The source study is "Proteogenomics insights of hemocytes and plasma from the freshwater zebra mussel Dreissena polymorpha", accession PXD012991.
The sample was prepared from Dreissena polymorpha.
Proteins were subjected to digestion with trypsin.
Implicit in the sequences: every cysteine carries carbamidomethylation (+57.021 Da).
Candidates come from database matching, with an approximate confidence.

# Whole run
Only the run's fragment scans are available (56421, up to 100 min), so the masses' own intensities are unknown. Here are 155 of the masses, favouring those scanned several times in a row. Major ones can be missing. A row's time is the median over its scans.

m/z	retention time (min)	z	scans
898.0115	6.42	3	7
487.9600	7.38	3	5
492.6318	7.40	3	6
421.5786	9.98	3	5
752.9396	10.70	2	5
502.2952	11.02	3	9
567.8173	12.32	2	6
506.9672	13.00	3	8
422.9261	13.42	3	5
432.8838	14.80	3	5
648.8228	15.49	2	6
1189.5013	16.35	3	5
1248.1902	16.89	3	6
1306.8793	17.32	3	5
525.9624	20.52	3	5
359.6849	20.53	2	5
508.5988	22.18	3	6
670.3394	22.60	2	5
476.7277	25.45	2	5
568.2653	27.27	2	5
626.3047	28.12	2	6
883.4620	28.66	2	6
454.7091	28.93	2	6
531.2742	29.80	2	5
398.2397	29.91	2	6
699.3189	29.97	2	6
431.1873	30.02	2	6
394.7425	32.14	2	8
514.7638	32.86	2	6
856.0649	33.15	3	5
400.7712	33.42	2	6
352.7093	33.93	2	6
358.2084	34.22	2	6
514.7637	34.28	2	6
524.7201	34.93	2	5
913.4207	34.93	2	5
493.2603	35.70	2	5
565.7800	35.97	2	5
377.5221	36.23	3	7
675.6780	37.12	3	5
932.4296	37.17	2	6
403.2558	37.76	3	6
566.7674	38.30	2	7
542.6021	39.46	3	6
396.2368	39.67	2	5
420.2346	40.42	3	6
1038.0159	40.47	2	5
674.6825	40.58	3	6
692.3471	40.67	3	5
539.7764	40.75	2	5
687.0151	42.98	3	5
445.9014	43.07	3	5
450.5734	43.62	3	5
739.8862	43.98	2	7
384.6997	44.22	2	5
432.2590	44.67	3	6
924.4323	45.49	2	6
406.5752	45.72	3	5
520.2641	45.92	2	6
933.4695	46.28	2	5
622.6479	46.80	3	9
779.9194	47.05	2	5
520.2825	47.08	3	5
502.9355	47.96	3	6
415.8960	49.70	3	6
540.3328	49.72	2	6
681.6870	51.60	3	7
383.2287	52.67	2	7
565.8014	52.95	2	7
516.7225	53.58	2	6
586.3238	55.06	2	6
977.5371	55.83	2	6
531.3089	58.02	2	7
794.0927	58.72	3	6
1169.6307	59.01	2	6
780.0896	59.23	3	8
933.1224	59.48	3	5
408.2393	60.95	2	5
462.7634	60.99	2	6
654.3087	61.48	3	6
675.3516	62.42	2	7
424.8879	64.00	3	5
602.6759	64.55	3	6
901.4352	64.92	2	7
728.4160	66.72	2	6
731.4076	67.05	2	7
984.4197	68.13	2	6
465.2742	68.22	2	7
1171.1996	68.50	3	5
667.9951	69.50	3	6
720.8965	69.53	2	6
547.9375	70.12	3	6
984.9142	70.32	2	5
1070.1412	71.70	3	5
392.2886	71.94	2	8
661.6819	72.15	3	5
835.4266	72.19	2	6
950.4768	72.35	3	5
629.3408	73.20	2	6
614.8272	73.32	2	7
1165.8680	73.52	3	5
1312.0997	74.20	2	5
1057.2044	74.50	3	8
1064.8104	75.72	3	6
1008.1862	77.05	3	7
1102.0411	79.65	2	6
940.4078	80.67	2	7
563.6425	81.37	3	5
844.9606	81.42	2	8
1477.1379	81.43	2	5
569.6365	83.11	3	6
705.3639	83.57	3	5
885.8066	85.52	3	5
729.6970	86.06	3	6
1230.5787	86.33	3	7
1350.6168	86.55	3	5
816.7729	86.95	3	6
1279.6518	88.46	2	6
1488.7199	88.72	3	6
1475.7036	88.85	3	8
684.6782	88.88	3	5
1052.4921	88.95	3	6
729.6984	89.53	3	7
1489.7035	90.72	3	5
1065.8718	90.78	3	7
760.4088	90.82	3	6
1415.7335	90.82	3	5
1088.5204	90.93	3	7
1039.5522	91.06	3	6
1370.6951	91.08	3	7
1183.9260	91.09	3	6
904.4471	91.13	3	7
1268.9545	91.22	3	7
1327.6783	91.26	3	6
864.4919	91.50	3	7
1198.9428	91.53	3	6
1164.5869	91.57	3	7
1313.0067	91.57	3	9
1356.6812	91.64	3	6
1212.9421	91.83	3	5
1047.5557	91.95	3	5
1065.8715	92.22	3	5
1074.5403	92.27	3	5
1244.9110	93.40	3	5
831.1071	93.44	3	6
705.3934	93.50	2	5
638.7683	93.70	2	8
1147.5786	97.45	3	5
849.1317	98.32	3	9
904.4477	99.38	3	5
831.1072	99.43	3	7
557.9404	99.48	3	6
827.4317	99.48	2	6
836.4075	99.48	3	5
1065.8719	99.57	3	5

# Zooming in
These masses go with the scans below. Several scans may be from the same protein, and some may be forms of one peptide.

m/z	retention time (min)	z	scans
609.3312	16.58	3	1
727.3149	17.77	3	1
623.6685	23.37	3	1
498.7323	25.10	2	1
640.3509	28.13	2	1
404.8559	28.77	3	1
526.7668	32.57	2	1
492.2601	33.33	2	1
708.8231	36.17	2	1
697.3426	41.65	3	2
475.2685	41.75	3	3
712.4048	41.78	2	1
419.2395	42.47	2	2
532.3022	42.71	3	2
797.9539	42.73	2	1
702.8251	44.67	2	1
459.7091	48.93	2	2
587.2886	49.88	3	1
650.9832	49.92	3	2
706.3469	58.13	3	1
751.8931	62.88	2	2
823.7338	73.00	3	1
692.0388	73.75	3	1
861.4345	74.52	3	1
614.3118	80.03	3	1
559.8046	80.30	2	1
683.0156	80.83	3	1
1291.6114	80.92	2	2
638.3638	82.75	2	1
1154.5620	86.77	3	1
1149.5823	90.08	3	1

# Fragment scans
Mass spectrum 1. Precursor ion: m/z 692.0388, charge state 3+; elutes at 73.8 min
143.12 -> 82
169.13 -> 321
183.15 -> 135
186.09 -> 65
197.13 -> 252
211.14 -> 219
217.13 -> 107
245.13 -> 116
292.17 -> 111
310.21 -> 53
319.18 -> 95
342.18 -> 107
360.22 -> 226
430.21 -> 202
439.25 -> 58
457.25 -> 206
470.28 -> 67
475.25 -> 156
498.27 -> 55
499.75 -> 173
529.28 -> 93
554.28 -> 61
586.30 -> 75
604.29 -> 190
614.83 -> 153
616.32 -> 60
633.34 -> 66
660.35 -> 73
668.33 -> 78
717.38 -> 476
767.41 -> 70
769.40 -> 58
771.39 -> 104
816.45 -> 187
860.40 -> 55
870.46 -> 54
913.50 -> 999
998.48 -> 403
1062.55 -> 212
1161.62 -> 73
Fragment annotation: 360.22 is y4 | 475.25 is y5 +D | 604.29 is y6 +E | 717.38 is y7 +I | 816.45 is y8 +V | 913.50 is y9 +P | 457.25 is y9^2+ | 292.17 is b2 +YK | 633.34 is b5 +PLM | 1062.55 is b9 | 1161.62 is b10 +V | 498.27 is y10-NH3^2+ | 616.32 is b5-NH3 | 169.13 is VP-CO internal | 183.15 is PL-CO internal | 186.09 is GQ internal | 197.13 is VP internal | 211.14 is PL internal | 217.13 is PF-CO internal | 245.13 is PF internal | 310.21 is PVI internal | 342.18 is PLM internal | 430.21 is PFGQ internal | 470.28 is KPLM internal | 529.28 is PFGQV internal | 554.28 is PVIED internal
Candidate sequences: {"YKPLMPFGQVPVIEDGGVK": "very high, 99%"}

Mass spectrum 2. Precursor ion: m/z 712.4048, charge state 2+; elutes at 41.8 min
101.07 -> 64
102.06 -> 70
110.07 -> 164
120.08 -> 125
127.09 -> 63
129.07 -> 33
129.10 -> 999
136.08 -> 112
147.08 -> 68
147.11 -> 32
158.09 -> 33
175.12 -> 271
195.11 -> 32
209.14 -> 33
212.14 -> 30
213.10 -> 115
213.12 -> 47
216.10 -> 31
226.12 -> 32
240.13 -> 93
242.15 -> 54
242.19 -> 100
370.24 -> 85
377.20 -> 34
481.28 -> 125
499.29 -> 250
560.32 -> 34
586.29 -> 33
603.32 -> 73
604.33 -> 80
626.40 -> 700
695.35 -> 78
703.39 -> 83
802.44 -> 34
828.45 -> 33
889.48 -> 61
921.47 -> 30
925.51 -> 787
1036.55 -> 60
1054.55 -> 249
Fragment annotation: 175.12 is y1 +R | 626.40 is y6 | 925.51 is y9 +PSD | 1054.55 is y10 +E | 129.07 is b2 +AG | 242.15 is b3 +L | 370.24 is b4 +K | 499.29 is b5 +E | 158.09 is y1-NH3 | 1036.55 is y10-H2O | 481.28 is b5-H2O | 101.07 is a2 | 703.39 is prec-H2O^2+ | 242.19 is LK internal | 102.06 is immonium E
Candidate sequences: {"AGLKEPSDPLVAAR": "high, 90%"}

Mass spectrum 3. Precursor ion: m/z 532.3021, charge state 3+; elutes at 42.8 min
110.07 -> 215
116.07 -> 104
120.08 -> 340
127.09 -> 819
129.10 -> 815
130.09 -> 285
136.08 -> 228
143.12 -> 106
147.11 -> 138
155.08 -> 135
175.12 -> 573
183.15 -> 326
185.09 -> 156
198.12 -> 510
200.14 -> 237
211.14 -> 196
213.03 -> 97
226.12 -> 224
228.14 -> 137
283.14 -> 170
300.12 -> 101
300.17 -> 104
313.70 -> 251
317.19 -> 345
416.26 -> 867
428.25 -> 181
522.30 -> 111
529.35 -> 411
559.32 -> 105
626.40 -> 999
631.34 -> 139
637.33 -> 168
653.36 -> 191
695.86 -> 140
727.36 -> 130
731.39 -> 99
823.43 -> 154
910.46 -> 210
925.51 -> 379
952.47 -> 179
Compared with scan 2, this peptide measures about 171.09 Da heavier. Recurring here: scan 2's y1, y6 and y9.
Fragment annotation: 175.12 is y1 +R | 317.19 is y3 +AA | 416.26 is y4 +V | 529.35 is y5 +L | 626.40 is y6 +P | 313.70 is y6^2+ | 925.51 is y9 +PSD | 200.14 is b2 +KA | 300.17 is y3-NH3 | 120.08 is b3-H2O^2+ | 653.36 is b6-NH3 | 952.47 is b9-NH3 | 631.34 is b12-NH3^2+ | 183.15 is PL-CO internal | 185.09 is PS internal | 211.14 is PL internal | 300.12 is PSD internal
Candidate sequences: {"KAGLK(carb)EPSDPLVAAR": "moderate, 65%", "(carb)-KAGLKEPSDPLVAAR": "very low, 10%", "K(carb)AGLKEPSDPLVAAR": "very low, 10%"}
The site of the modification is ambiguous.

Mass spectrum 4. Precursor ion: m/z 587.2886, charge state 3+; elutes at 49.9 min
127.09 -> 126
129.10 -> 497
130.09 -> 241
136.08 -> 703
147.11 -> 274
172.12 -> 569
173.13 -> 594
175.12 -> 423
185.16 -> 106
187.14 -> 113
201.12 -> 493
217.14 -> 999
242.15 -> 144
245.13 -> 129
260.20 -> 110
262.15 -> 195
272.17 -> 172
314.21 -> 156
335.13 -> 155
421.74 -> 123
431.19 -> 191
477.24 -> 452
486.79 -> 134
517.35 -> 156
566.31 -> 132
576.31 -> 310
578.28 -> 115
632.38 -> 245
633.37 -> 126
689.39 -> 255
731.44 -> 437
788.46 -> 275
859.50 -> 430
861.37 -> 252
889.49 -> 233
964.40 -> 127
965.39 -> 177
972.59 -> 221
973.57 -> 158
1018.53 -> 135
Fragment annotation: 147.11 is y1 +K | 260.20 is y2 +I | 187.14 is y3^2+ +L | 731.44 is y6 +KDD | 788.46 is y7 +G | 889.49 is y8 +T | 1018.53 is y9 +E | 245.13 is b2 +MI | 129.10 is y1-H2O | 130.09 is y1-NH3 | 217.14 is a2 | 335.13 is YGN internal | 136.08 is immonium Y
Candidate sequences: {"MIYGNYETGKDDLIK": "very high, 99%"}
Likely interfering peptide: SLLQVDLTKR (2+), giving 175.12 is y1 | 201.12 is b2 | 314.21 is b3 | 517.35 is y4 | 859.50 is y7 | 972.59 is y8

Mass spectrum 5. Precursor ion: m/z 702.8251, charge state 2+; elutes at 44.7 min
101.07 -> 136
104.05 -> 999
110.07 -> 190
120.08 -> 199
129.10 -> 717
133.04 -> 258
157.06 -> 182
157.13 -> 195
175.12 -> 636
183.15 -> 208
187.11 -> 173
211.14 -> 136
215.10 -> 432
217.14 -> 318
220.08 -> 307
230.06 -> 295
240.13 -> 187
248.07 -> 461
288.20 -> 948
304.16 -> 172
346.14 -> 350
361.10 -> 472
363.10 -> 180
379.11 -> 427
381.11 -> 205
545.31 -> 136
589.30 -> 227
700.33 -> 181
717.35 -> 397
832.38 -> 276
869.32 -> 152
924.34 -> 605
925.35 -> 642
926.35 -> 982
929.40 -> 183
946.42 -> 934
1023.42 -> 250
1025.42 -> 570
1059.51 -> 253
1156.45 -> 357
Fragment annotation: 175.12 is y1 +R | 288.20 is y2 +I | 589.30 is y5 +GED | 717.35 is y6 +Q | 832.38 is y7 +D | 946.42 is y8 +N | 1059.51 is y9 +I | 215.10 is b2 +VD | 346.14 is b3 +M | 700.33 is y6-NH3 | 929.40 is y8-NH3 | 187.11 is a2 | 101.07 is immonium Q | 104.05 is immonium M
Candidate sequences: {"VDMINDQGEDIR": "very high, 99%"}

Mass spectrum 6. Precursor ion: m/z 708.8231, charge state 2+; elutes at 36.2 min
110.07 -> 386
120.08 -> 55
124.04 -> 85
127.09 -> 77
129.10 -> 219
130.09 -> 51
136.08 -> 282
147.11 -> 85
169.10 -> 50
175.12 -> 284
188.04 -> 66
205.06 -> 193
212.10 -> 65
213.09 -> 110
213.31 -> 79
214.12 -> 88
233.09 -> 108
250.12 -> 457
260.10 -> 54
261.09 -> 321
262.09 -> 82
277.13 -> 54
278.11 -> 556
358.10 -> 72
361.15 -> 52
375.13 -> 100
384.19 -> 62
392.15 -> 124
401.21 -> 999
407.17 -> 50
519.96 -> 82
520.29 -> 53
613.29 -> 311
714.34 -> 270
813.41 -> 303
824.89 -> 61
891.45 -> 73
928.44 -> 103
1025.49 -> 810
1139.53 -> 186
Fragment annotation: 175.12 is y1 +R | 401.21 is y3 +PE | 613.29 is y5 +PD | 714.34 is y6 +T | 813.41 is y7 +V | 928.44 is y8 +D | 1025.49 is y9 +P | 1139.53 is y10 +N | 278.11 is b2 +NY | 392.15 is b3 +N | 384.19 is y3-NH3 | 260.10 is b2-H2O | 261.09 is b2-NH3 | 375.13 is b3-NH3 | 250.12 is a2 | 212.10 is NP internal | 213.09 is PD internal | 136.08 is immonium Y
Candidate sequences: {"NYNPDVTPDPER": "very high, 99%"}

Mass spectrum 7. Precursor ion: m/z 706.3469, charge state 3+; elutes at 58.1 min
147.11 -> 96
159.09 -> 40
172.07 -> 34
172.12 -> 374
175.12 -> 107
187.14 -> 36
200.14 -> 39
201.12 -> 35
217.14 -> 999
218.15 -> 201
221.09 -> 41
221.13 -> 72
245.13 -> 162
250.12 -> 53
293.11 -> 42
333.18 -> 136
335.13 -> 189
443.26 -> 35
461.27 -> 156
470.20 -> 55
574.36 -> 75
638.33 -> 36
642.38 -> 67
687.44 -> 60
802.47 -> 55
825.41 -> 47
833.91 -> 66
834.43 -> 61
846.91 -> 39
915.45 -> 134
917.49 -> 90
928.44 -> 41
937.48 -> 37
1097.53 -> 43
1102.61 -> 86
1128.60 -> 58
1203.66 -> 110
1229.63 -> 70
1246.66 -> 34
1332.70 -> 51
Fragment annotation: no ion series assigned
Candidate sequences: unassigned

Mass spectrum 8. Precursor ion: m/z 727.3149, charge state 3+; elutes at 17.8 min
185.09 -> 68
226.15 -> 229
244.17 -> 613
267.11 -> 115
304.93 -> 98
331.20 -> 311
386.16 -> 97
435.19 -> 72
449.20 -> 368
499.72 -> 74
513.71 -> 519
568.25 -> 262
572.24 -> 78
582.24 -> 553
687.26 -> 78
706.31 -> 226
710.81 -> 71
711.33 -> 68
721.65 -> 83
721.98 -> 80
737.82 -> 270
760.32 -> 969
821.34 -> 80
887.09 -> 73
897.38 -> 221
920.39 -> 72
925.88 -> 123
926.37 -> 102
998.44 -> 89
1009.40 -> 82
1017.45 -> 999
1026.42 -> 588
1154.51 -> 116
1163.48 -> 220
Fragment annotation: 244.17 is y2 +PK | 331.20 is y3 +S | 706.31 is y6 +MED | 821.34 is y7 +D | 920.39 is y8 +V | 1017.45 is y9 +P | 1154.51 is y10 +H | 710.81 is y12^2+ +HE | 760.32 is b8 | 897.38 is b9 +H | 449.20 is b9^2+ | 1026.42 is b10 +E | 513.71 is b10^2+ | 1163.48 is b11 +H | 582.24 is b11^2+ | 737.82 is b14^2+ +PVD | 226.15 is y2-H2O | 1009.40 is b10-NH3 | 185.09 is SP internal | 267.11 is HE internal | 572.24 is PVDME internal | 687.26 is PVDMED internal
Candidate sequences: {"RGGGETSDHEHPVDMEDSPK": "high, 90%"}

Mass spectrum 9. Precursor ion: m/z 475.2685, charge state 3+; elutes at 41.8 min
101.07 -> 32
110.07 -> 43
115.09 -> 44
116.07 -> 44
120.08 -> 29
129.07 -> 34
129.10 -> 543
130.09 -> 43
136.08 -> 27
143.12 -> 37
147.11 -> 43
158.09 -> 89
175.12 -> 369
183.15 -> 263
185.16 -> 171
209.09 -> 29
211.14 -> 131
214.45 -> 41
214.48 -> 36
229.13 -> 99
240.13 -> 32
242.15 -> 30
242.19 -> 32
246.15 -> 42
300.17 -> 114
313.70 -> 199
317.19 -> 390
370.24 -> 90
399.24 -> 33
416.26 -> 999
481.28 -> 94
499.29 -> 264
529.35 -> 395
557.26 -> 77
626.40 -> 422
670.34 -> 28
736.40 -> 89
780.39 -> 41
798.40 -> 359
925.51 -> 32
Same neutral mass as scan 2, in a different charge state and at about the same time. Recurring here: that scan's b2, b3, b4, b5, y1, y6 and y9.
Fragment annotation: 175.12 is y1 +R | 246.15 is y2 +A | 317.19 is y3 +A | 416.26 is y4 +V | 529.35 is y5 +L | 626.40 is y6 +P | 313.70 is y6^2+ | 925.51 is y9 +PSD | 129.07 is b2 +AG | 242.15 is b3 +L | 370.24 is b4 +K | 499.29 is b5 +E | 798.40 is b8 +PSD | 158.09 is y1-NH3 | 229.13 is y2-NH3 | 300.17 is y3-NH3 | 399.24 is y4-NH3 | 481.28 is b5-H2O | 780.39 is b8-H2O | 101.07 is a2 | 183.15 is PL-CO internal | 211.14 is PL internal | 242.19 is LK internal
Candidate sequences: {"AGLKEPSDPLVAAR": "very high, 99%"}

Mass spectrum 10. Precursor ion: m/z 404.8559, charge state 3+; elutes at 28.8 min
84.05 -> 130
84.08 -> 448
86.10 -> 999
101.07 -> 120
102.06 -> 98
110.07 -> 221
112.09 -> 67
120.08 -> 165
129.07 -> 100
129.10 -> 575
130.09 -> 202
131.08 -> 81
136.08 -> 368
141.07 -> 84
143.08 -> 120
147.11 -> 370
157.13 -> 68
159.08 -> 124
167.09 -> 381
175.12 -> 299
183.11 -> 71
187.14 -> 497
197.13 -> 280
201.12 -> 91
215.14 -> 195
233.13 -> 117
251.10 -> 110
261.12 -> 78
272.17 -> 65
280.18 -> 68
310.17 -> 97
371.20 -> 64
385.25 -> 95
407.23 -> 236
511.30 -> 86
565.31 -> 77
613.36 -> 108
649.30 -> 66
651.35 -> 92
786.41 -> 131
Fragment annotation: 147.11 is y1 +K | 371.20 is y3 +HS | 649.30 is y5 +DY | 215.14 is b2 +TL | 129.10 is y1-H2O | 130.09 is y1-NH3 | 197.13 is b2-H2O | 187.14 is a2 | 84.08 is immonium K-NH3 | 86.10 is immonium L/I | 110.07 is immonium H | 136.08 is immonium Y
Candidate sequences: {"TLADYDYHSK": "high, 90%"}

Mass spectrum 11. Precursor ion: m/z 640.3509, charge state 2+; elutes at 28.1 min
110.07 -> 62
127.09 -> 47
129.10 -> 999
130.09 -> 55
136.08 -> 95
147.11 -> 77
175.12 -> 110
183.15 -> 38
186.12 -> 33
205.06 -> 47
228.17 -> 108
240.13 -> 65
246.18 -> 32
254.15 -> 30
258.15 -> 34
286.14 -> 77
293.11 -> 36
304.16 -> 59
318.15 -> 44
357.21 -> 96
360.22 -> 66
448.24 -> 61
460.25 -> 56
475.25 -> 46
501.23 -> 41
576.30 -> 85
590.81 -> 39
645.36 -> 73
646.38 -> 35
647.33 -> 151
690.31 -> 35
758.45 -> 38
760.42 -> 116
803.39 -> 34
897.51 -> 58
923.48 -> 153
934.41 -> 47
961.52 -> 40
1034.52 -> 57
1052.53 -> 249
Fragment annotation: 147.11 is y1 +K | 246.18 is y2 +V | 360.22 is y3 +N | 475.25 is y4 +D | 576.30 is y5 +T | 647.33 is y6 +A | 760.42 is y7 +L | 923.48 is y8 +Y | 1052.53 is y9 +E | 590.81 is y10^2+ +K | 228.17 is b2 +VK | 357.21 is b3 +E | 1034.52 is b9 | 129.10 is y1-H2O | 130.09 is y1-NH3 | 136.08 is immonium Y
Candidate sequences: {"VKEYLATDNVK": "very high, 99%"}

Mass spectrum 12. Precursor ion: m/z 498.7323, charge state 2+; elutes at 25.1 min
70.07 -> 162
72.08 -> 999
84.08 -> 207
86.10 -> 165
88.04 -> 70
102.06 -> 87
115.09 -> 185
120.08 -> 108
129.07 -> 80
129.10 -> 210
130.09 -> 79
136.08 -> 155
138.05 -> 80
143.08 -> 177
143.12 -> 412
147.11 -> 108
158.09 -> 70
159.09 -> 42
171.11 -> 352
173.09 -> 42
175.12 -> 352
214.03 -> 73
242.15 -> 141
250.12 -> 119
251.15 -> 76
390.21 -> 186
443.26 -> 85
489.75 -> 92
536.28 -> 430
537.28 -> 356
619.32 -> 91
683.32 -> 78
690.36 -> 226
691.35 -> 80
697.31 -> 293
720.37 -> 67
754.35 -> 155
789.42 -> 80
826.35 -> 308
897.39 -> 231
Fragment annotation: 175.12 is y1 +R | 390.21 is y3 +SQ | 537.28 is y4 +F | 697.31 is y5 +C | 826.35 is y6 +E | 897.39 is y7 +A | 171.11 is b2 +VA | 158.09 is y1-NH3 | 143.12 is a2 | 72.08 is immonium V | 102.06 is immonium E | 120.08 is immonium F
Candidate sequences: {"VAECFSQR": "very high, 99%"}
Likely interfering peptide: AAVAM(ox)PYTR (2+), giving 143.08 is b2 | 242.15 is b3 | 536.28 is y4 | 683.32 is y5 | 754.35 is y6

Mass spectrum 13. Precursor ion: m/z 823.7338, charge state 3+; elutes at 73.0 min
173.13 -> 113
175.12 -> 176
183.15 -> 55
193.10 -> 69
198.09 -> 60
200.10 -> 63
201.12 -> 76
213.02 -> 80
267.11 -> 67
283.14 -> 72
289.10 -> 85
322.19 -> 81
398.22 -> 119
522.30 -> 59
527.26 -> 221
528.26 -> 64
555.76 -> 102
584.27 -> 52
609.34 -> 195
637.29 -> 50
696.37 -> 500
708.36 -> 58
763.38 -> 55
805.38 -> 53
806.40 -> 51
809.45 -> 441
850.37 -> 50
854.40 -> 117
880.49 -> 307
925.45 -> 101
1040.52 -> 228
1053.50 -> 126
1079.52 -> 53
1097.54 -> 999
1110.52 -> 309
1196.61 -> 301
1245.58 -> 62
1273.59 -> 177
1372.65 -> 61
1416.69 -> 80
Fragment annotation: 175.12 is y1 +R | 322.19 is y2 +F | 522.30 is y4 +TV | 609.34 is y5 +S | 696.37 is y6 +S | 809.45 is y7 +L | 880.49 is y8 +A | 1040.52 is y9 +C | 1097.54 is y10 +G | 1196.61 is y11 +V | 1416.69 is y13 +GY | 398.22 is b3 +FLH | 527.26 is b4 +E | 854.40 is b7 +PTE | 925.45 is b8 +A | 1053.50 is b9 +Q | 1110.52 is b10 +G | 555.76 is b10^2+ | 1273.59 is b11 +Y | 637.29 is b11^2+ | 1372.65 is b12 +V | 1079.52 is y10-H2O | 173.13 is LS-CO internal | 200.10 is AQ internal | 201.12 is LS internal | 267.11 is HE internal | 289.10 is GCA internal | 584.27 is PTEAQG internal
Candidate sequences: {"FLHEPTEAQGYVGCALSSTVFR": "very high, 99%"}

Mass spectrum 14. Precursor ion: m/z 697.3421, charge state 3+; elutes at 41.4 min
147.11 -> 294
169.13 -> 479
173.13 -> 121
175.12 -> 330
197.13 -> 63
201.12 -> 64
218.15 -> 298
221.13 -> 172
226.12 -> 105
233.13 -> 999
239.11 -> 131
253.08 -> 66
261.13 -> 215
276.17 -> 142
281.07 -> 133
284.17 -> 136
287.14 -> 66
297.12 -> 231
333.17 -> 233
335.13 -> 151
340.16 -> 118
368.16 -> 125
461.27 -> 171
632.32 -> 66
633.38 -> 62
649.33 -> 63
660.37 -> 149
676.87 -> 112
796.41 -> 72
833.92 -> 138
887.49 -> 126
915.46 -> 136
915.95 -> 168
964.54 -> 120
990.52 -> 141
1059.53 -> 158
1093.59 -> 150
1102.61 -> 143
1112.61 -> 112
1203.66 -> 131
Fragment annotation: 147.11 is y1 +K | 218.15 is y2 +A | 333.17 is y3 +D | 461.27 is y4 +K | 1102.61 is y10 | 1203.66 is y11 +T | 833.92 is y15^2+ | 915.46 is y16^2+ +Y | 261.13 is b2 +M(ox)I | 201.12 is y2-NH3 | 796.41 is y14-H2O^2+ | 197.13 is b2-CH4SO | 233.13 is a2 | 335.13 is YGN internal | 915.95 is y16^2+ isotope
Candidate sequences: {"M(ox)IYGNYETGKDDLIKDAK": "high, 90%"}

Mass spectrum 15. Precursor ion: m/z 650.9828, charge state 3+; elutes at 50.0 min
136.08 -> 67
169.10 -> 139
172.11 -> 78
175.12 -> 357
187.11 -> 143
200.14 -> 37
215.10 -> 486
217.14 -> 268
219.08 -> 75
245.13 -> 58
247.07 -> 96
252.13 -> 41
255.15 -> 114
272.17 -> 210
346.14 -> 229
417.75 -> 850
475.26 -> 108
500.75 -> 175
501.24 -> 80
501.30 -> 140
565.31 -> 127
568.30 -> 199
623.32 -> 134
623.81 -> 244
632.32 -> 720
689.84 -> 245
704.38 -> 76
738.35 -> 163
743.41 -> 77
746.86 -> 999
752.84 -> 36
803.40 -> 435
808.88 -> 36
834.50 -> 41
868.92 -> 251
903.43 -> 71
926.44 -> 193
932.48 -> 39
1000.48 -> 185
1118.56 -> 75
Compared with scan 5, the neutral mass is about 546.29 Da heavier. Recurring here: scan 5's b2, b3 and y1. Moved by the same mass: that scan's y2 to 834.50 (y7 here).
Fragment annotation: 175.12 is y1 +R | 565.31 is y5 | 834.50 is y7 +IR | 417.75 is y7^2+ | 475.26 is y8^2+ +D | 568.30 is y10^2+ +GE | 632.32 is y11^2+ +Q | 689.84 is y12^2+ +D | 746.86 is y13^2+ +N | 803.40 is y14^2+ +I | 868.92 is y15^2+ +M | 926.44 is y16^2+ +D | 215.10 is b2 +VD | 346.14 is b3 +M | 704.38 is y6-NH3 | 1118.56 is y10-NH3 | 623.32 is y11-H2O^2+ | 623.81 is y11-NH3^2+ | 738.35 is y13-NH3^2+ | 187.11 is a2 | 217.14 is MI-CO internal | 219.08 is DM-CO internal | 245.13 is MI internal | 247.07 is DM internal | 136.08 is immonium Y
Candidate sequences: {"VDMINDQGEDIRGAYVR": "very high, 99%"}

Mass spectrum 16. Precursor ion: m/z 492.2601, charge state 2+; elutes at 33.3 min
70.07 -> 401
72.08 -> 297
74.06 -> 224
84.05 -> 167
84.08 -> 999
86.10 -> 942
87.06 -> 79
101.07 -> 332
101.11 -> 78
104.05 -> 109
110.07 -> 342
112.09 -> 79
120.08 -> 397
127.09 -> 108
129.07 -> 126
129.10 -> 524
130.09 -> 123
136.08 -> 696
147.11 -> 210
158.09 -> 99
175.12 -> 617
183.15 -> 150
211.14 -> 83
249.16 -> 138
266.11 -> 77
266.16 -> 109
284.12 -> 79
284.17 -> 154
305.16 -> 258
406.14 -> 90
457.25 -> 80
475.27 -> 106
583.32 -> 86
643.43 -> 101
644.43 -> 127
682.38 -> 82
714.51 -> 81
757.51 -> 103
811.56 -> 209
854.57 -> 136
Fragment annotation: 147.11 is y1 +K | 284.17 is y2 +H | 583.32 is y5 +DAI | 682.38 is y6 +V | 129.10 is y1-H2O | 130.09 is y1-NH3 | 266.16 is y2-H2O | 284.12 is b3-H2O | 72.08 is immonium V | 74.06 is immonium T | 84.08 is immonium K-NH3 | 86.10 is immonium L/I | 101.11 is immonium K | 110.07 is immonium H
Candidate sequences: {"(ac)-ATSVDAIHK": "very high, 99%"}

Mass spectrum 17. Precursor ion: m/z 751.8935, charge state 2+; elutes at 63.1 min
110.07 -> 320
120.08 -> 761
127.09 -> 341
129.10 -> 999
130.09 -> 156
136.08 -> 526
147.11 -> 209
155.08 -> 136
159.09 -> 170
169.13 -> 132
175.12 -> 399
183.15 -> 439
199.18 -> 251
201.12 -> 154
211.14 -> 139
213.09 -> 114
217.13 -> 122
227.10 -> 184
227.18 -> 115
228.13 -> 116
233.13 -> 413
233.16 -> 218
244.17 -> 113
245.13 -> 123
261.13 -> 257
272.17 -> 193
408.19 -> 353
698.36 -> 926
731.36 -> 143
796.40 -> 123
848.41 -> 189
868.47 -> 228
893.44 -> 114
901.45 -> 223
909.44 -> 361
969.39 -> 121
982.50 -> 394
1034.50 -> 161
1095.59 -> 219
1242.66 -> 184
Fragment annotation: 175.12 is y1 +R | 698.36 is y7 | 868.47 is y9 +GI | 982.50 is y10 +N | 1095.59 is y11 +I | 1242.66 is y12 +F | 261.13 is b2 +M(ox)I | 408.19 is b3 +F | 245.13 is y2-NH3 | 233.13 is a2 | 120.08 is immonium F
Candidate sequences: {"M(ox)IFINGIPGANPSR": "high, 90%"}

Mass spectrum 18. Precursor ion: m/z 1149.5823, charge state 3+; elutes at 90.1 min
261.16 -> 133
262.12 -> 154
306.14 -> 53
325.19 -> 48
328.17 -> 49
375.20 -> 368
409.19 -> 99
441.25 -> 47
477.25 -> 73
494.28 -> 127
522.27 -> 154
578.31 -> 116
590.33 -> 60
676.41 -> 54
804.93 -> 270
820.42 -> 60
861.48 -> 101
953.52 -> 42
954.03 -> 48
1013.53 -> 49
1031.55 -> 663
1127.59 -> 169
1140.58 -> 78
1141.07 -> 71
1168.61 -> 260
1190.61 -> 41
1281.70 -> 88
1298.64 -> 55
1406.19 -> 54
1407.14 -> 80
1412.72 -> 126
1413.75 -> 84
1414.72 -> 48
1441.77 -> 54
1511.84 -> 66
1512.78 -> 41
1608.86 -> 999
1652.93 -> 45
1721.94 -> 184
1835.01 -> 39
Fragment annotation: 676.41 is y6 | 1031.55 is y9 +PEE | 1168.61 is y10 +H | 1281.70 is y11 +L | 1412.72 is y12 +M | 1608.86 is y14 +PV | 804.93 is y14^2+ | 1721.94 is y15 +I | 861.48 is y15^2+ | 1835.01 is y16 +I | 953.52 is y17^2+ +A | 1406.19 is y25^2+ | 261.16 is b2 +LF | 375.20 is b3 +N | 522.27 is b4 +F | 1013.53 is y9-H2O | 494.28 is a4 | 262.12 is FN internal | 328.17 is PVM internal | 409.19 is FNF internal | 441.25 is IPVM internal | 578.31 is PVMLH internal
Candidate sequences: {"LFNFLSETDDNEDAIIPVMLHPEEAALVFR via the M+1 peak": "moderate, 75%", "LFNFLSETDDN(deam)EDAIIPVMLHPEEAALVFR": "very low, 15%"}
Deamidation and a 13C precursor both add about 1 Da.

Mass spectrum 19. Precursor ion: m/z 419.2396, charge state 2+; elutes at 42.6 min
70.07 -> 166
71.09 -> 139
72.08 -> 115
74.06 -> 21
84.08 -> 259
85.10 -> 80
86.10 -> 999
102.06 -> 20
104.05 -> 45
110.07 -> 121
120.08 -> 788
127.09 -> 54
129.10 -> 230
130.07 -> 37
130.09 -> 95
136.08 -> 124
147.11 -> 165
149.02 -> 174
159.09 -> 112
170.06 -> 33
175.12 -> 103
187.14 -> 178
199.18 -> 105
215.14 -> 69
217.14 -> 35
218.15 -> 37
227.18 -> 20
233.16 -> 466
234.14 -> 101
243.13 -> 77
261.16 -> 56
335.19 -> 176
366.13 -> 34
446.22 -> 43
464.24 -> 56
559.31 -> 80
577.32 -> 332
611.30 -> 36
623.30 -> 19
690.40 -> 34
Fragment annotation: 147.11 is y1 +K | 234.14 is y2 +S | 335.19 is y3 +T | 464.24 is y4 +E | 577.32 is y5 +L | 690.40 is y6 +I | 261.16 is b2 +FI | 129.10 is y1-H2O | 130.09 is y1-NH3 | 446.22 is y4-H2O | 559.31 is y5-H2O | 233.16 is a2 | 199.18 is IL-CO internal | 215.14 is LE-CO internal | 227.18 is IL internal | 243.13 is LE internal | 74.06 is immonium T | 84.08 is immonium K-NH3 | 86.10 is immonium L/I | 102.06 is immonium E | 120.08 is immonium F
Candidate sequences: {"FILETSK": "very high, 99%"}

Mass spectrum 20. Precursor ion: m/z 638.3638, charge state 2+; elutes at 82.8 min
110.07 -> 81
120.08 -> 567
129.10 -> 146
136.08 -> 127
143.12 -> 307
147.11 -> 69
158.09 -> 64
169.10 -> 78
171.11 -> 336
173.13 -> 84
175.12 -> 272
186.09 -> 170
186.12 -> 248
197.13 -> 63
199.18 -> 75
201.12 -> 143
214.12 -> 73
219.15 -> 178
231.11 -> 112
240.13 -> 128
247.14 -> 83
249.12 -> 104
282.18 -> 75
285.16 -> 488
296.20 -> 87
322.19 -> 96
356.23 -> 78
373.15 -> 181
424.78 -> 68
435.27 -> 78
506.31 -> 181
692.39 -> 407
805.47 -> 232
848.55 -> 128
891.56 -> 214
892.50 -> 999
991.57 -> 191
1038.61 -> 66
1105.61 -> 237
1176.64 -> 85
Fragment annotation: 175.12 is y1 +R | 322.19 is y2 +F | 435.27 is y3 +L | 506.31 is y4 +A | 692.39 is y5 +W | 805.47 is y6 +L | 892.50 is y7 +S | 991.57 is y8 +V | 1105.61 is y9 +N | 1176.64 is y10 +A | 171.11 is b2 +VA | 285.16 is b3 +N | 158.09 is y1-NH3 | 143.12 is a2 | 173.13 is SL-CO internal | 186.09 is AN internal | 186.12 is NV-CO internal | 201.12 is SL internal | 214.12 is NV internal | 120.08 is immonium F
Candidate sequences: {"VANVSLWALFR": "very high, 99%"}

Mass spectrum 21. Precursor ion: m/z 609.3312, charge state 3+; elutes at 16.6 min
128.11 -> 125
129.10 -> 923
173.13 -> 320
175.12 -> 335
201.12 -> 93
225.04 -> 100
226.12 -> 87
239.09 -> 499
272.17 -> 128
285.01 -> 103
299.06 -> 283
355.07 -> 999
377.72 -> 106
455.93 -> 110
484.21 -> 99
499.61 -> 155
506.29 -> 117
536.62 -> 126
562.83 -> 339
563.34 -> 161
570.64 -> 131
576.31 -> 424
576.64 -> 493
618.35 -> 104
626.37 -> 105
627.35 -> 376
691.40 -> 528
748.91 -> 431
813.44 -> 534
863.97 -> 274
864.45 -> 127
Fragment annotation: 175.12 is y1 +R | 272.17 is y2 +P | 626.37 is y5 +PTR | 377.72 is y6^2+ +Q | 506.29 is y8^2+ +KE | 562.83 is y9^2+ +L | 627.35 is y10^2+ +E | 691.40 is y11^2+ +K | 748.91 is y12^2+ +D | 499.61 is y12^3+ | 813.44 is y13^2+ +E | 863.97 is y14^2+ +T | 576.31 is y14^3+ | 201.12 is b2 +VT | 618.35 is y10-H2O^2+ | 173.13 is a2 | 226.12 is QP internal | 576.64 is y14^3+ isotope
Candidate sequences: {"VTEDKELKEQPTRPR": "very high, 99%"}

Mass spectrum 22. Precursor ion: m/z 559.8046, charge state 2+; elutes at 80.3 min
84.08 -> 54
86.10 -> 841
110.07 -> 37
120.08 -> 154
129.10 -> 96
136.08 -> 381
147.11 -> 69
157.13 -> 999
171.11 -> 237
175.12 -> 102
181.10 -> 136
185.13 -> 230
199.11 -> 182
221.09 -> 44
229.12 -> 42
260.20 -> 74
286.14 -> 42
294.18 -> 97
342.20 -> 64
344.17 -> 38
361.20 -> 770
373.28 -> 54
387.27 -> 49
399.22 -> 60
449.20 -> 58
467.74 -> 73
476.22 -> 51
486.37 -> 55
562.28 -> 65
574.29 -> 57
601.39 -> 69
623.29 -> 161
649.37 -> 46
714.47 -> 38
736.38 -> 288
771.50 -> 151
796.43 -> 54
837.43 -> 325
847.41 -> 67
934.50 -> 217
Fragment annotation: 175.12 is y1 +R | 361.20 is y2 +W | 476.22 is y3 +D | 623.29 is y4 +F | 736.38 is y5 +L | 837.43 is y6 +T | 467.74 is y7^2+ +P | 185.13 is b2 +AL | 344.17 is y2-NH3 | 157.13 is a2 | 171.11 is PT-CO internal | 181.10 is PT-H2O internal | 199.11 is PT internal | 574.29 is PTLFD internal | 86.10 is immonium L/I | 120.08 is immonium F
Candidate sequences: {"ALPTLFDWR": "very high, 99%"}

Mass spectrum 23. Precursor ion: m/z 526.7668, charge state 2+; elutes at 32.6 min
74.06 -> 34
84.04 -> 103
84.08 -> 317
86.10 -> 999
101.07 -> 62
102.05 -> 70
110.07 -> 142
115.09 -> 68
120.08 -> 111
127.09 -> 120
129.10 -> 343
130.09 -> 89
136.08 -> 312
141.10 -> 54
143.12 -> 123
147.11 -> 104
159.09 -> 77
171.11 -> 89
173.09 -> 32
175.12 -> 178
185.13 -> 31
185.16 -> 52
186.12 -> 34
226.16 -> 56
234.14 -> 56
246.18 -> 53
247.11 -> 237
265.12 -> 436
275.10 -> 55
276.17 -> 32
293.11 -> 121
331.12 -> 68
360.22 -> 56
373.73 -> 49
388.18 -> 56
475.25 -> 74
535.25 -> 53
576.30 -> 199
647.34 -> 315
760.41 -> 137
Compared with scan 11, this peptide measures about 227.17 Da lighter. Recurring here: scan 11's y1, y2, y3, y4, y5, y6 and y7.
Fragment annotation: 147.11 is y1 +K | 246.18 is y2 +V | 360.22 is y3 +N | 475.25 is y4 +D | 576.30 is y5 +T | 647.34 is y6 +A | 760.41 is y7 +L | 293.11 is b2 +EY | 129.10 is y1-H2O | 130.09 is y1-NH3 | 275.10 is b2-H2O | 388.18 is b3-H2O | 102.05 is a1 | 265.12 is a2 | 173.09 is AT internal | 185.13 is LA internal | 331.12 is TDN internal | 74.06 is immonium T | 84.04 is immonium E-H2O | 84.08 is immonium K-NH3 | 86.10 is immonium L/I | 136.08 is immonium Y
Candidate sequences: {"EYLATDNVK": "very high, 99%"}

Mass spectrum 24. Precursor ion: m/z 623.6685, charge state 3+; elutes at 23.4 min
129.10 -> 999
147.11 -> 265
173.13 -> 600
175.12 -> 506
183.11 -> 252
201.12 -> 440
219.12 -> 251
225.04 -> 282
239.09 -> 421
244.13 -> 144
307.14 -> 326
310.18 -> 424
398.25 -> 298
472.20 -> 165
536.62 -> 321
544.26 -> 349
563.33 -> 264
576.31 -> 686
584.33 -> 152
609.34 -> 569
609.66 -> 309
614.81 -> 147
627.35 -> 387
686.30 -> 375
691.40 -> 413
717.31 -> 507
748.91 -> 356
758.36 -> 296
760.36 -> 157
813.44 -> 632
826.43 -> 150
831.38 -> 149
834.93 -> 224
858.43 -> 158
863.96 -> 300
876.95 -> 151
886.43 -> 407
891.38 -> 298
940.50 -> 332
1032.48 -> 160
Fragment annotation: no ion series assigned
Candidate sequences: unknown

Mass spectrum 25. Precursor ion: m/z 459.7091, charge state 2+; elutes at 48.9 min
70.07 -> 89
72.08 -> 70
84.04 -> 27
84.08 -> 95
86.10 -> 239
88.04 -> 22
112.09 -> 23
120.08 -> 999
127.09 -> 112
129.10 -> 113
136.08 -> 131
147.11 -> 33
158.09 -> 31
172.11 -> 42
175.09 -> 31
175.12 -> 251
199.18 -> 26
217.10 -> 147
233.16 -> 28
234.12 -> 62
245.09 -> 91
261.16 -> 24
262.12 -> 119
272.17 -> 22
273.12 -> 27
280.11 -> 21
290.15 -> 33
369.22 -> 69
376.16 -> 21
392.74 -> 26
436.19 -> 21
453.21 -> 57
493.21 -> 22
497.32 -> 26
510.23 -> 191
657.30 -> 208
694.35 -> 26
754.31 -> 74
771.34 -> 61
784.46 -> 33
Fragment annotation: 175.12 is y1 +R | 290.15 is y2 +D | 453.21 is y3 +Y | 510.23 is y4 +G | 657.30 is y5 +F | 771.34 is y6 +N | 262.12 is b2 +FN | 158.09 is y1-NH3 | 273.12 is y2-NH3 | 493.21 is y4-NH3 | 754.31 is y6-NH3 | 245.09 is b2-NH3 | 234.12 is a2 | 88.04 is immonium D | 112.09 is immonium R-NH3 | 120.08 is immonium F | 136.08 is immonium Y
Candidate sequences: {"FNFGYDR": "very high, 99%"}

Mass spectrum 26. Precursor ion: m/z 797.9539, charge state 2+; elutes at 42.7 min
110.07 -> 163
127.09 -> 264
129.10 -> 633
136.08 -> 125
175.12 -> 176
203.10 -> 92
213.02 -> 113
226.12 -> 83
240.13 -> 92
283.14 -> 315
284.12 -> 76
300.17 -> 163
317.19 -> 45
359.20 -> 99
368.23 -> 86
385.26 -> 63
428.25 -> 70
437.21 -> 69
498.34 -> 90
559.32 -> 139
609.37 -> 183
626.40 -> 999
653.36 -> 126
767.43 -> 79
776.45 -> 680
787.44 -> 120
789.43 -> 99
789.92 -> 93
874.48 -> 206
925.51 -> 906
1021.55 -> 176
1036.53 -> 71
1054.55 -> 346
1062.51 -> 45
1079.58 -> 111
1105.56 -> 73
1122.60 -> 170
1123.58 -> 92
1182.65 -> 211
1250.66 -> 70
Against scan 2, the neutral mass is about 171.10 Da heavier. The peaks in common include scan 2's y1, y6, y9 and y10. Shifted by that mass: scan 2's b2 to 300.17 (b3 here).
Fragment annotation: 175.12 is y1 +R | 317.19 is y3 +AA | 626.40 is y6 +PLV | 925.51 is y9 +PSD | 1054.55 is y10 +E | 1182.65 is y11 +K | 300.17 is b3 +K(carb)AG | 609.37 is y6-NH3 | 1036.53 is y10-H2O | 226.12 is b2-NH3 | 283.14 is b3-NH3 | 653.36 is b6-NH3 | 789.43 is prec-NH3^2+
Candidate sequences: {"K(carb)AGLKEPSDPLVAAR": "moderate, 70%", "KAGLK(carb)EPSDPLVAAR": "very low, 15%"}
The site of the modification is ambiguous.

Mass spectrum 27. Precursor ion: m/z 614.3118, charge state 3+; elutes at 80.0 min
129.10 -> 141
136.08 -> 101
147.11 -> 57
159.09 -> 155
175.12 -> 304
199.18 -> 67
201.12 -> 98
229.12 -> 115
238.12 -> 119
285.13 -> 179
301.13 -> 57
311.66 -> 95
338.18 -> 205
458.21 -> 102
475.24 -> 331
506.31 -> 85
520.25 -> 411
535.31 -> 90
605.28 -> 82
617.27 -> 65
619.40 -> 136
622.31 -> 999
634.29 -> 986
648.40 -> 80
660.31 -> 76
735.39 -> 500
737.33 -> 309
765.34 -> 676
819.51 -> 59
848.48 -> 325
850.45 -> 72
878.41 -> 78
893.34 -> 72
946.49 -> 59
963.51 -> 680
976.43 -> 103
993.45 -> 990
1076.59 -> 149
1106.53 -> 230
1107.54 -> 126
Fragment annotation: 175.12 is y1 +R | 622.31 is y5 | 311.66 is y5^2+ | 735.39 is y6 +I | 963.51 is y8 +VE | 1076.59 is y9 +L | 765.34 is b6 | 878.41 is b7 +L | 1106.53 is b9 +VE | 605.28 is y5-NH3 | 946.49 is y8-NH3 | 737.33 is a6 | 201.12 is VE-CO internal | 229.12 is VE internal
Candidate sequences: {"AS(ph)EQRLLVEIGSM(ox)RR": "low, 60%"}

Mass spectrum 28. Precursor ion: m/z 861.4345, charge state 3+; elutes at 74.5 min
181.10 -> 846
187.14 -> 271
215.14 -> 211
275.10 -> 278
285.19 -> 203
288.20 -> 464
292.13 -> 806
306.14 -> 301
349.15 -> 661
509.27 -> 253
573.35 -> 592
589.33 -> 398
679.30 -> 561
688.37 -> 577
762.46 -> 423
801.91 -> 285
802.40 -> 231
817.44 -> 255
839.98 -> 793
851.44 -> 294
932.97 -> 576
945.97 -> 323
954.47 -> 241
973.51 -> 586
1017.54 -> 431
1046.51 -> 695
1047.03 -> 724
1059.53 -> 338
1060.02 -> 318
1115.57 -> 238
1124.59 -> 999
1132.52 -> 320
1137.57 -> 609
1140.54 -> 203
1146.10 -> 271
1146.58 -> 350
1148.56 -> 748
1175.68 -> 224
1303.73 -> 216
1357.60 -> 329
Fragment annotation: no ion series assigned
Candidate sequences: unidentified

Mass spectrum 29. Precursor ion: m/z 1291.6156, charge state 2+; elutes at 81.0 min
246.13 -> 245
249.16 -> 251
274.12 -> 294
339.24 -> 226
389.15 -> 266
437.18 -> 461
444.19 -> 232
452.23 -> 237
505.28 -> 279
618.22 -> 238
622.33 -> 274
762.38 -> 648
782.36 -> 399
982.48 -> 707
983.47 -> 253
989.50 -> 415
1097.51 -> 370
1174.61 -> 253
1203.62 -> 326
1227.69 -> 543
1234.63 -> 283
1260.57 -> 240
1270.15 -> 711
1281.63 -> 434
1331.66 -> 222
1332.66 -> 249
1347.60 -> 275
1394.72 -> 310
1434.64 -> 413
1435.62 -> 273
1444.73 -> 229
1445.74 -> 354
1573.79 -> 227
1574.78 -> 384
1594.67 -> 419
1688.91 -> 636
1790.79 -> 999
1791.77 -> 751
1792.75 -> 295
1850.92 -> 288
Fragment annotation: 505.28 is y4 | 762.38 is y7 +GAE | 989.50 is y9 +NI | 1331.66 is y12 +ENV | 1444.73 is y13 +L | 1573.79 is y14 +E | 437.18 is b3 +YIC | 249.16 is a2 | 1332.66 is y12 isotope | 1445.74 is y13 isotope | 1574.78 is y14 isotope
Candidate sequences: {"YICLDN(deam)DIELENVNIGAEWATK via the M+1 peak": "low, 55%", "YICLDNDIELENVNIGAEWATK via the M+2 peak": "very low, 25%", "YICLDNDIELEN(deam)VNIGAEWATK via the M+1 peak": "very low, 5%"}
Deamidation and a 13C precursor both add about 1 Da.

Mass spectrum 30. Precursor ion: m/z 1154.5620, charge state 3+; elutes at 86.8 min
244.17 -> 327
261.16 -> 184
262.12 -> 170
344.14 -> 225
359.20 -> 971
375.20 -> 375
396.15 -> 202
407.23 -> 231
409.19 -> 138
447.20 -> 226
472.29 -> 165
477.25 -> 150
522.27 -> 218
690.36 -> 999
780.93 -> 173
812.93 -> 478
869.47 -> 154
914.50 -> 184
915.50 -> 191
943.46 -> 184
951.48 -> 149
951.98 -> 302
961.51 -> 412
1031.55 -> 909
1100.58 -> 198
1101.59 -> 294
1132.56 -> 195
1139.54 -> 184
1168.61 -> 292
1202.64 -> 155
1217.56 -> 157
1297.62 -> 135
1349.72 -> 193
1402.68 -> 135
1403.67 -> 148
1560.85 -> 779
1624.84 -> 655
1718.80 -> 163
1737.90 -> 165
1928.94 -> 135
Fragment annotation: 1031.55 is y9 | 1168.61 is y10 +H | 1624.84 is y14 | 812.93 is y14^2+ | 1737.90 is y15 +I | 869.47 is y15^2+ | 961.51 is y17^2+ +AI | 261.16 is b2 +LF | 375.20 is b3 +N | 522.27 is b4 +F | 1560.85 is y14-CH4SO | 780.93 is y14-CH4SO^2+ | 1297.62 is y23-NH3^2+ | 409.19 is FNF internal
Candidate sequences: {"LFNFLSETDDNEDAIIPVM(ox)LHPEEAALVFR": "high, 90%"}

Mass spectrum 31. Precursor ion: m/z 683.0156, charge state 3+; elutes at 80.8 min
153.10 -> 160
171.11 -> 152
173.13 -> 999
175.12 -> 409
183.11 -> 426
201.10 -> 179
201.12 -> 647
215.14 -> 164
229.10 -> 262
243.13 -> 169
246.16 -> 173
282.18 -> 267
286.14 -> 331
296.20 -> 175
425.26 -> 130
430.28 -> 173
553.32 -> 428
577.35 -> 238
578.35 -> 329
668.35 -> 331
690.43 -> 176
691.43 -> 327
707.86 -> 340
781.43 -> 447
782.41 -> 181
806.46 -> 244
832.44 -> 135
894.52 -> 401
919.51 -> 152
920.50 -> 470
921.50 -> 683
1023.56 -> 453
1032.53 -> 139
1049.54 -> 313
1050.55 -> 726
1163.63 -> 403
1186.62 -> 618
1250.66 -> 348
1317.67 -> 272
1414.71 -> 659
Fragment annotation: 175.12 is y1 +R | 425.26 is y3 +HI | 553.32 is y4 +Q | 668.35 is y5 +D | 781.43 is y6 +L | 894.52 is y7 +L | 1023.56 is y8 +E | 1186.62 is y9 +Y | 1317.67 is y10 +M | 1414.71 is y11 +P | 707.86 is y11^2+ | 201.12 is b2 +VT | 183.11 is b2-H2O | 282.18 is b3-H2O | 173.13 is a2 | 171.11 is VA internal | 201.10 is PM-CO internal | 215.14 is EL-CO internal | 229.10 is PM internal | 243.13 is EL internal | 286.14 is VAD internal
Candidate sequences: {"VTVADFPMYELLDQHIR": "very high, 99%"}

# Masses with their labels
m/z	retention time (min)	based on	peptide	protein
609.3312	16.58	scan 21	VTEDKELKEQPTRPR	Methanethiol oxidase (A0A9D4GA85)
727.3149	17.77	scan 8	RGGGETSDHEHPVDMEDSPK	PH domain-containing protein (A0A9D4S5E9)
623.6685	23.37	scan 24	unknown	-
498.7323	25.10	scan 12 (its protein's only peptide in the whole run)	VAECFSQR	RCC1-like domain-containing protein (A0A9D4H788) (rests on one peptide)
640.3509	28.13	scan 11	VKEYLATDNVK	glutathione transferase (A0A9D4MI44)
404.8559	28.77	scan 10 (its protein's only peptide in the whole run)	TLADYDYHSK	Uncharacterized protein (A0A9D3YW86) (rests on one peptide)
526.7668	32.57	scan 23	EYLATDNVK	glutathione transferase (A0A9D4MI44)
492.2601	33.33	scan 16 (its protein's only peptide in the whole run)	(ac)-ATSVDAIHK	Uncharacterized protein (A0A9D4I830) (rests on one peptide)
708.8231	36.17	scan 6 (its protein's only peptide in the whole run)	NYNPDVTPDPER	Signal recognition particle SRP72 subunit RNA-binding domain-containing protein (A0A9D4ISJ5) (rests on one peptide)
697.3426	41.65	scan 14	M(ox)IYGNYETGKDDLIKDAK	glutathione transferase (A0A9D4CEL0)
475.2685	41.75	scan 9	AGLKEPSDPLVAAR	glutathione transferase (A0A9D4CEL0)
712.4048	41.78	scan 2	AGLKEPSDPLVAAR	glutathione transferase (A0A9D4CEL0)
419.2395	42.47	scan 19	FILETSK	PH domain-containing protein (A0A9D4S5E9)
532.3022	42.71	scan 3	KAGLK(carb)EPSDPLVAAR (site uncertain)	glutathione transferase (A0A9D4CEL0)
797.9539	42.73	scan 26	K(carb)AGLKEPSDPLVAAR (site uncertain)	glutathione transferase (A0A9D4CEL0)
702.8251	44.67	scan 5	VDMINDQGEDIR	glutathione transferase (A0A9D4CEL0)
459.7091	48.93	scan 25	FNFGYDR	Galectin (A0A9D4H550)
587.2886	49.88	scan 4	MIYGNYETGKDDLIK	glutathione transferase (A0A9D4CEL0)
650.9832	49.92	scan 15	VDMINDQGEDIRGAYVR	glutathione transferase (A0A9D4CEL0)
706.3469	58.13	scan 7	unknown	-
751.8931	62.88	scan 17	M(ox)IFINGIPGANPSR	Galectin (A0A9D4H550)
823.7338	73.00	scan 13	FLHEPTEAQGYVGCALSSTVFR	Methanethiol oxidase (A0A9D4GA85)
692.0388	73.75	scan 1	YKPLMPFGQVPVIEDGGVK	glutathione transferase (A0A9D4CEL0)
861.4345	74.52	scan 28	unknown	-
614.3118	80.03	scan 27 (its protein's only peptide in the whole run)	AS(ph)EQRLLVEIGSM(ox)RR (uncertain)	Nucleoprotein TPR/MLP1-2 domain-containing protein (A0A9D4BAK3), if the peptide is right (rests on one peptide)
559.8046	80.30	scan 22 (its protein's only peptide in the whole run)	ALPTLFDWR	Dipeptidyl peptidase 1 (A0A9D4BP76) (rests on one peptide)
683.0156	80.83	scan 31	VTVADFPMYELLDQHIR	glutathione transferase (A0A9D4MI44)
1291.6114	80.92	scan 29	YICLDN(deam)DIELENVNIGAEWATK via the M+1 peak (uncertain)	glutathione transferase (A0A9D4CEL0)
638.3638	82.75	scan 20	VANVSLWALFR	Small ribosomal subunit protein uS12 (A0A9D4GJB3)
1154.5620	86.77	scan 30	LFNFLSETDDNEDAIIPVM(ox)LHPEEAALVFR	PH domain-containing protein (A0A9D4S5E9)
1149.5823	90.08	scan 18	LFNFLSETDDNEDAIIPVMLHPEEAALVFR via the M+1 peak (uncertain)	PH domain-containing protein (A0A9D4S5E9)

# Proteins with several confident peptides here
- Scans 1, 2, 3, 4, 5, 9, 14, 15, 26 and 29: 8 peptides of glutathione transferase (DPMN_049577, A0A9D4CEL0). These scans cover residues 187-227 and 241-290 of its 373 residues.
- Scans 8, 18, 19 and 30: 3 peptides of PH domain-containing protein (DPMN_015267, A0A9D4S5E9). These scans cover residues 10-29, 149-178 and 307-313 of its 398 residues.
- Scans 11, 23 and 31: 3 peptides of glutathione transferase (DPMN_000426, A0A9D4MI44). These scans cover residues 127-143 and 168-178 of its 190 residues.
- Scans 13 and 21: 2 peptides of Methanethiol oxidase (DPMN_140321, A0A9D4GA85). These scans cover residues 254-275 and 362-376 of its 482 residues.
- Scans 17 and 25: 2 peptides of Galectin (DPMN_130741, A0A9D4H550). These scans cover residues 26-39 and 61-67 of its 148 residues.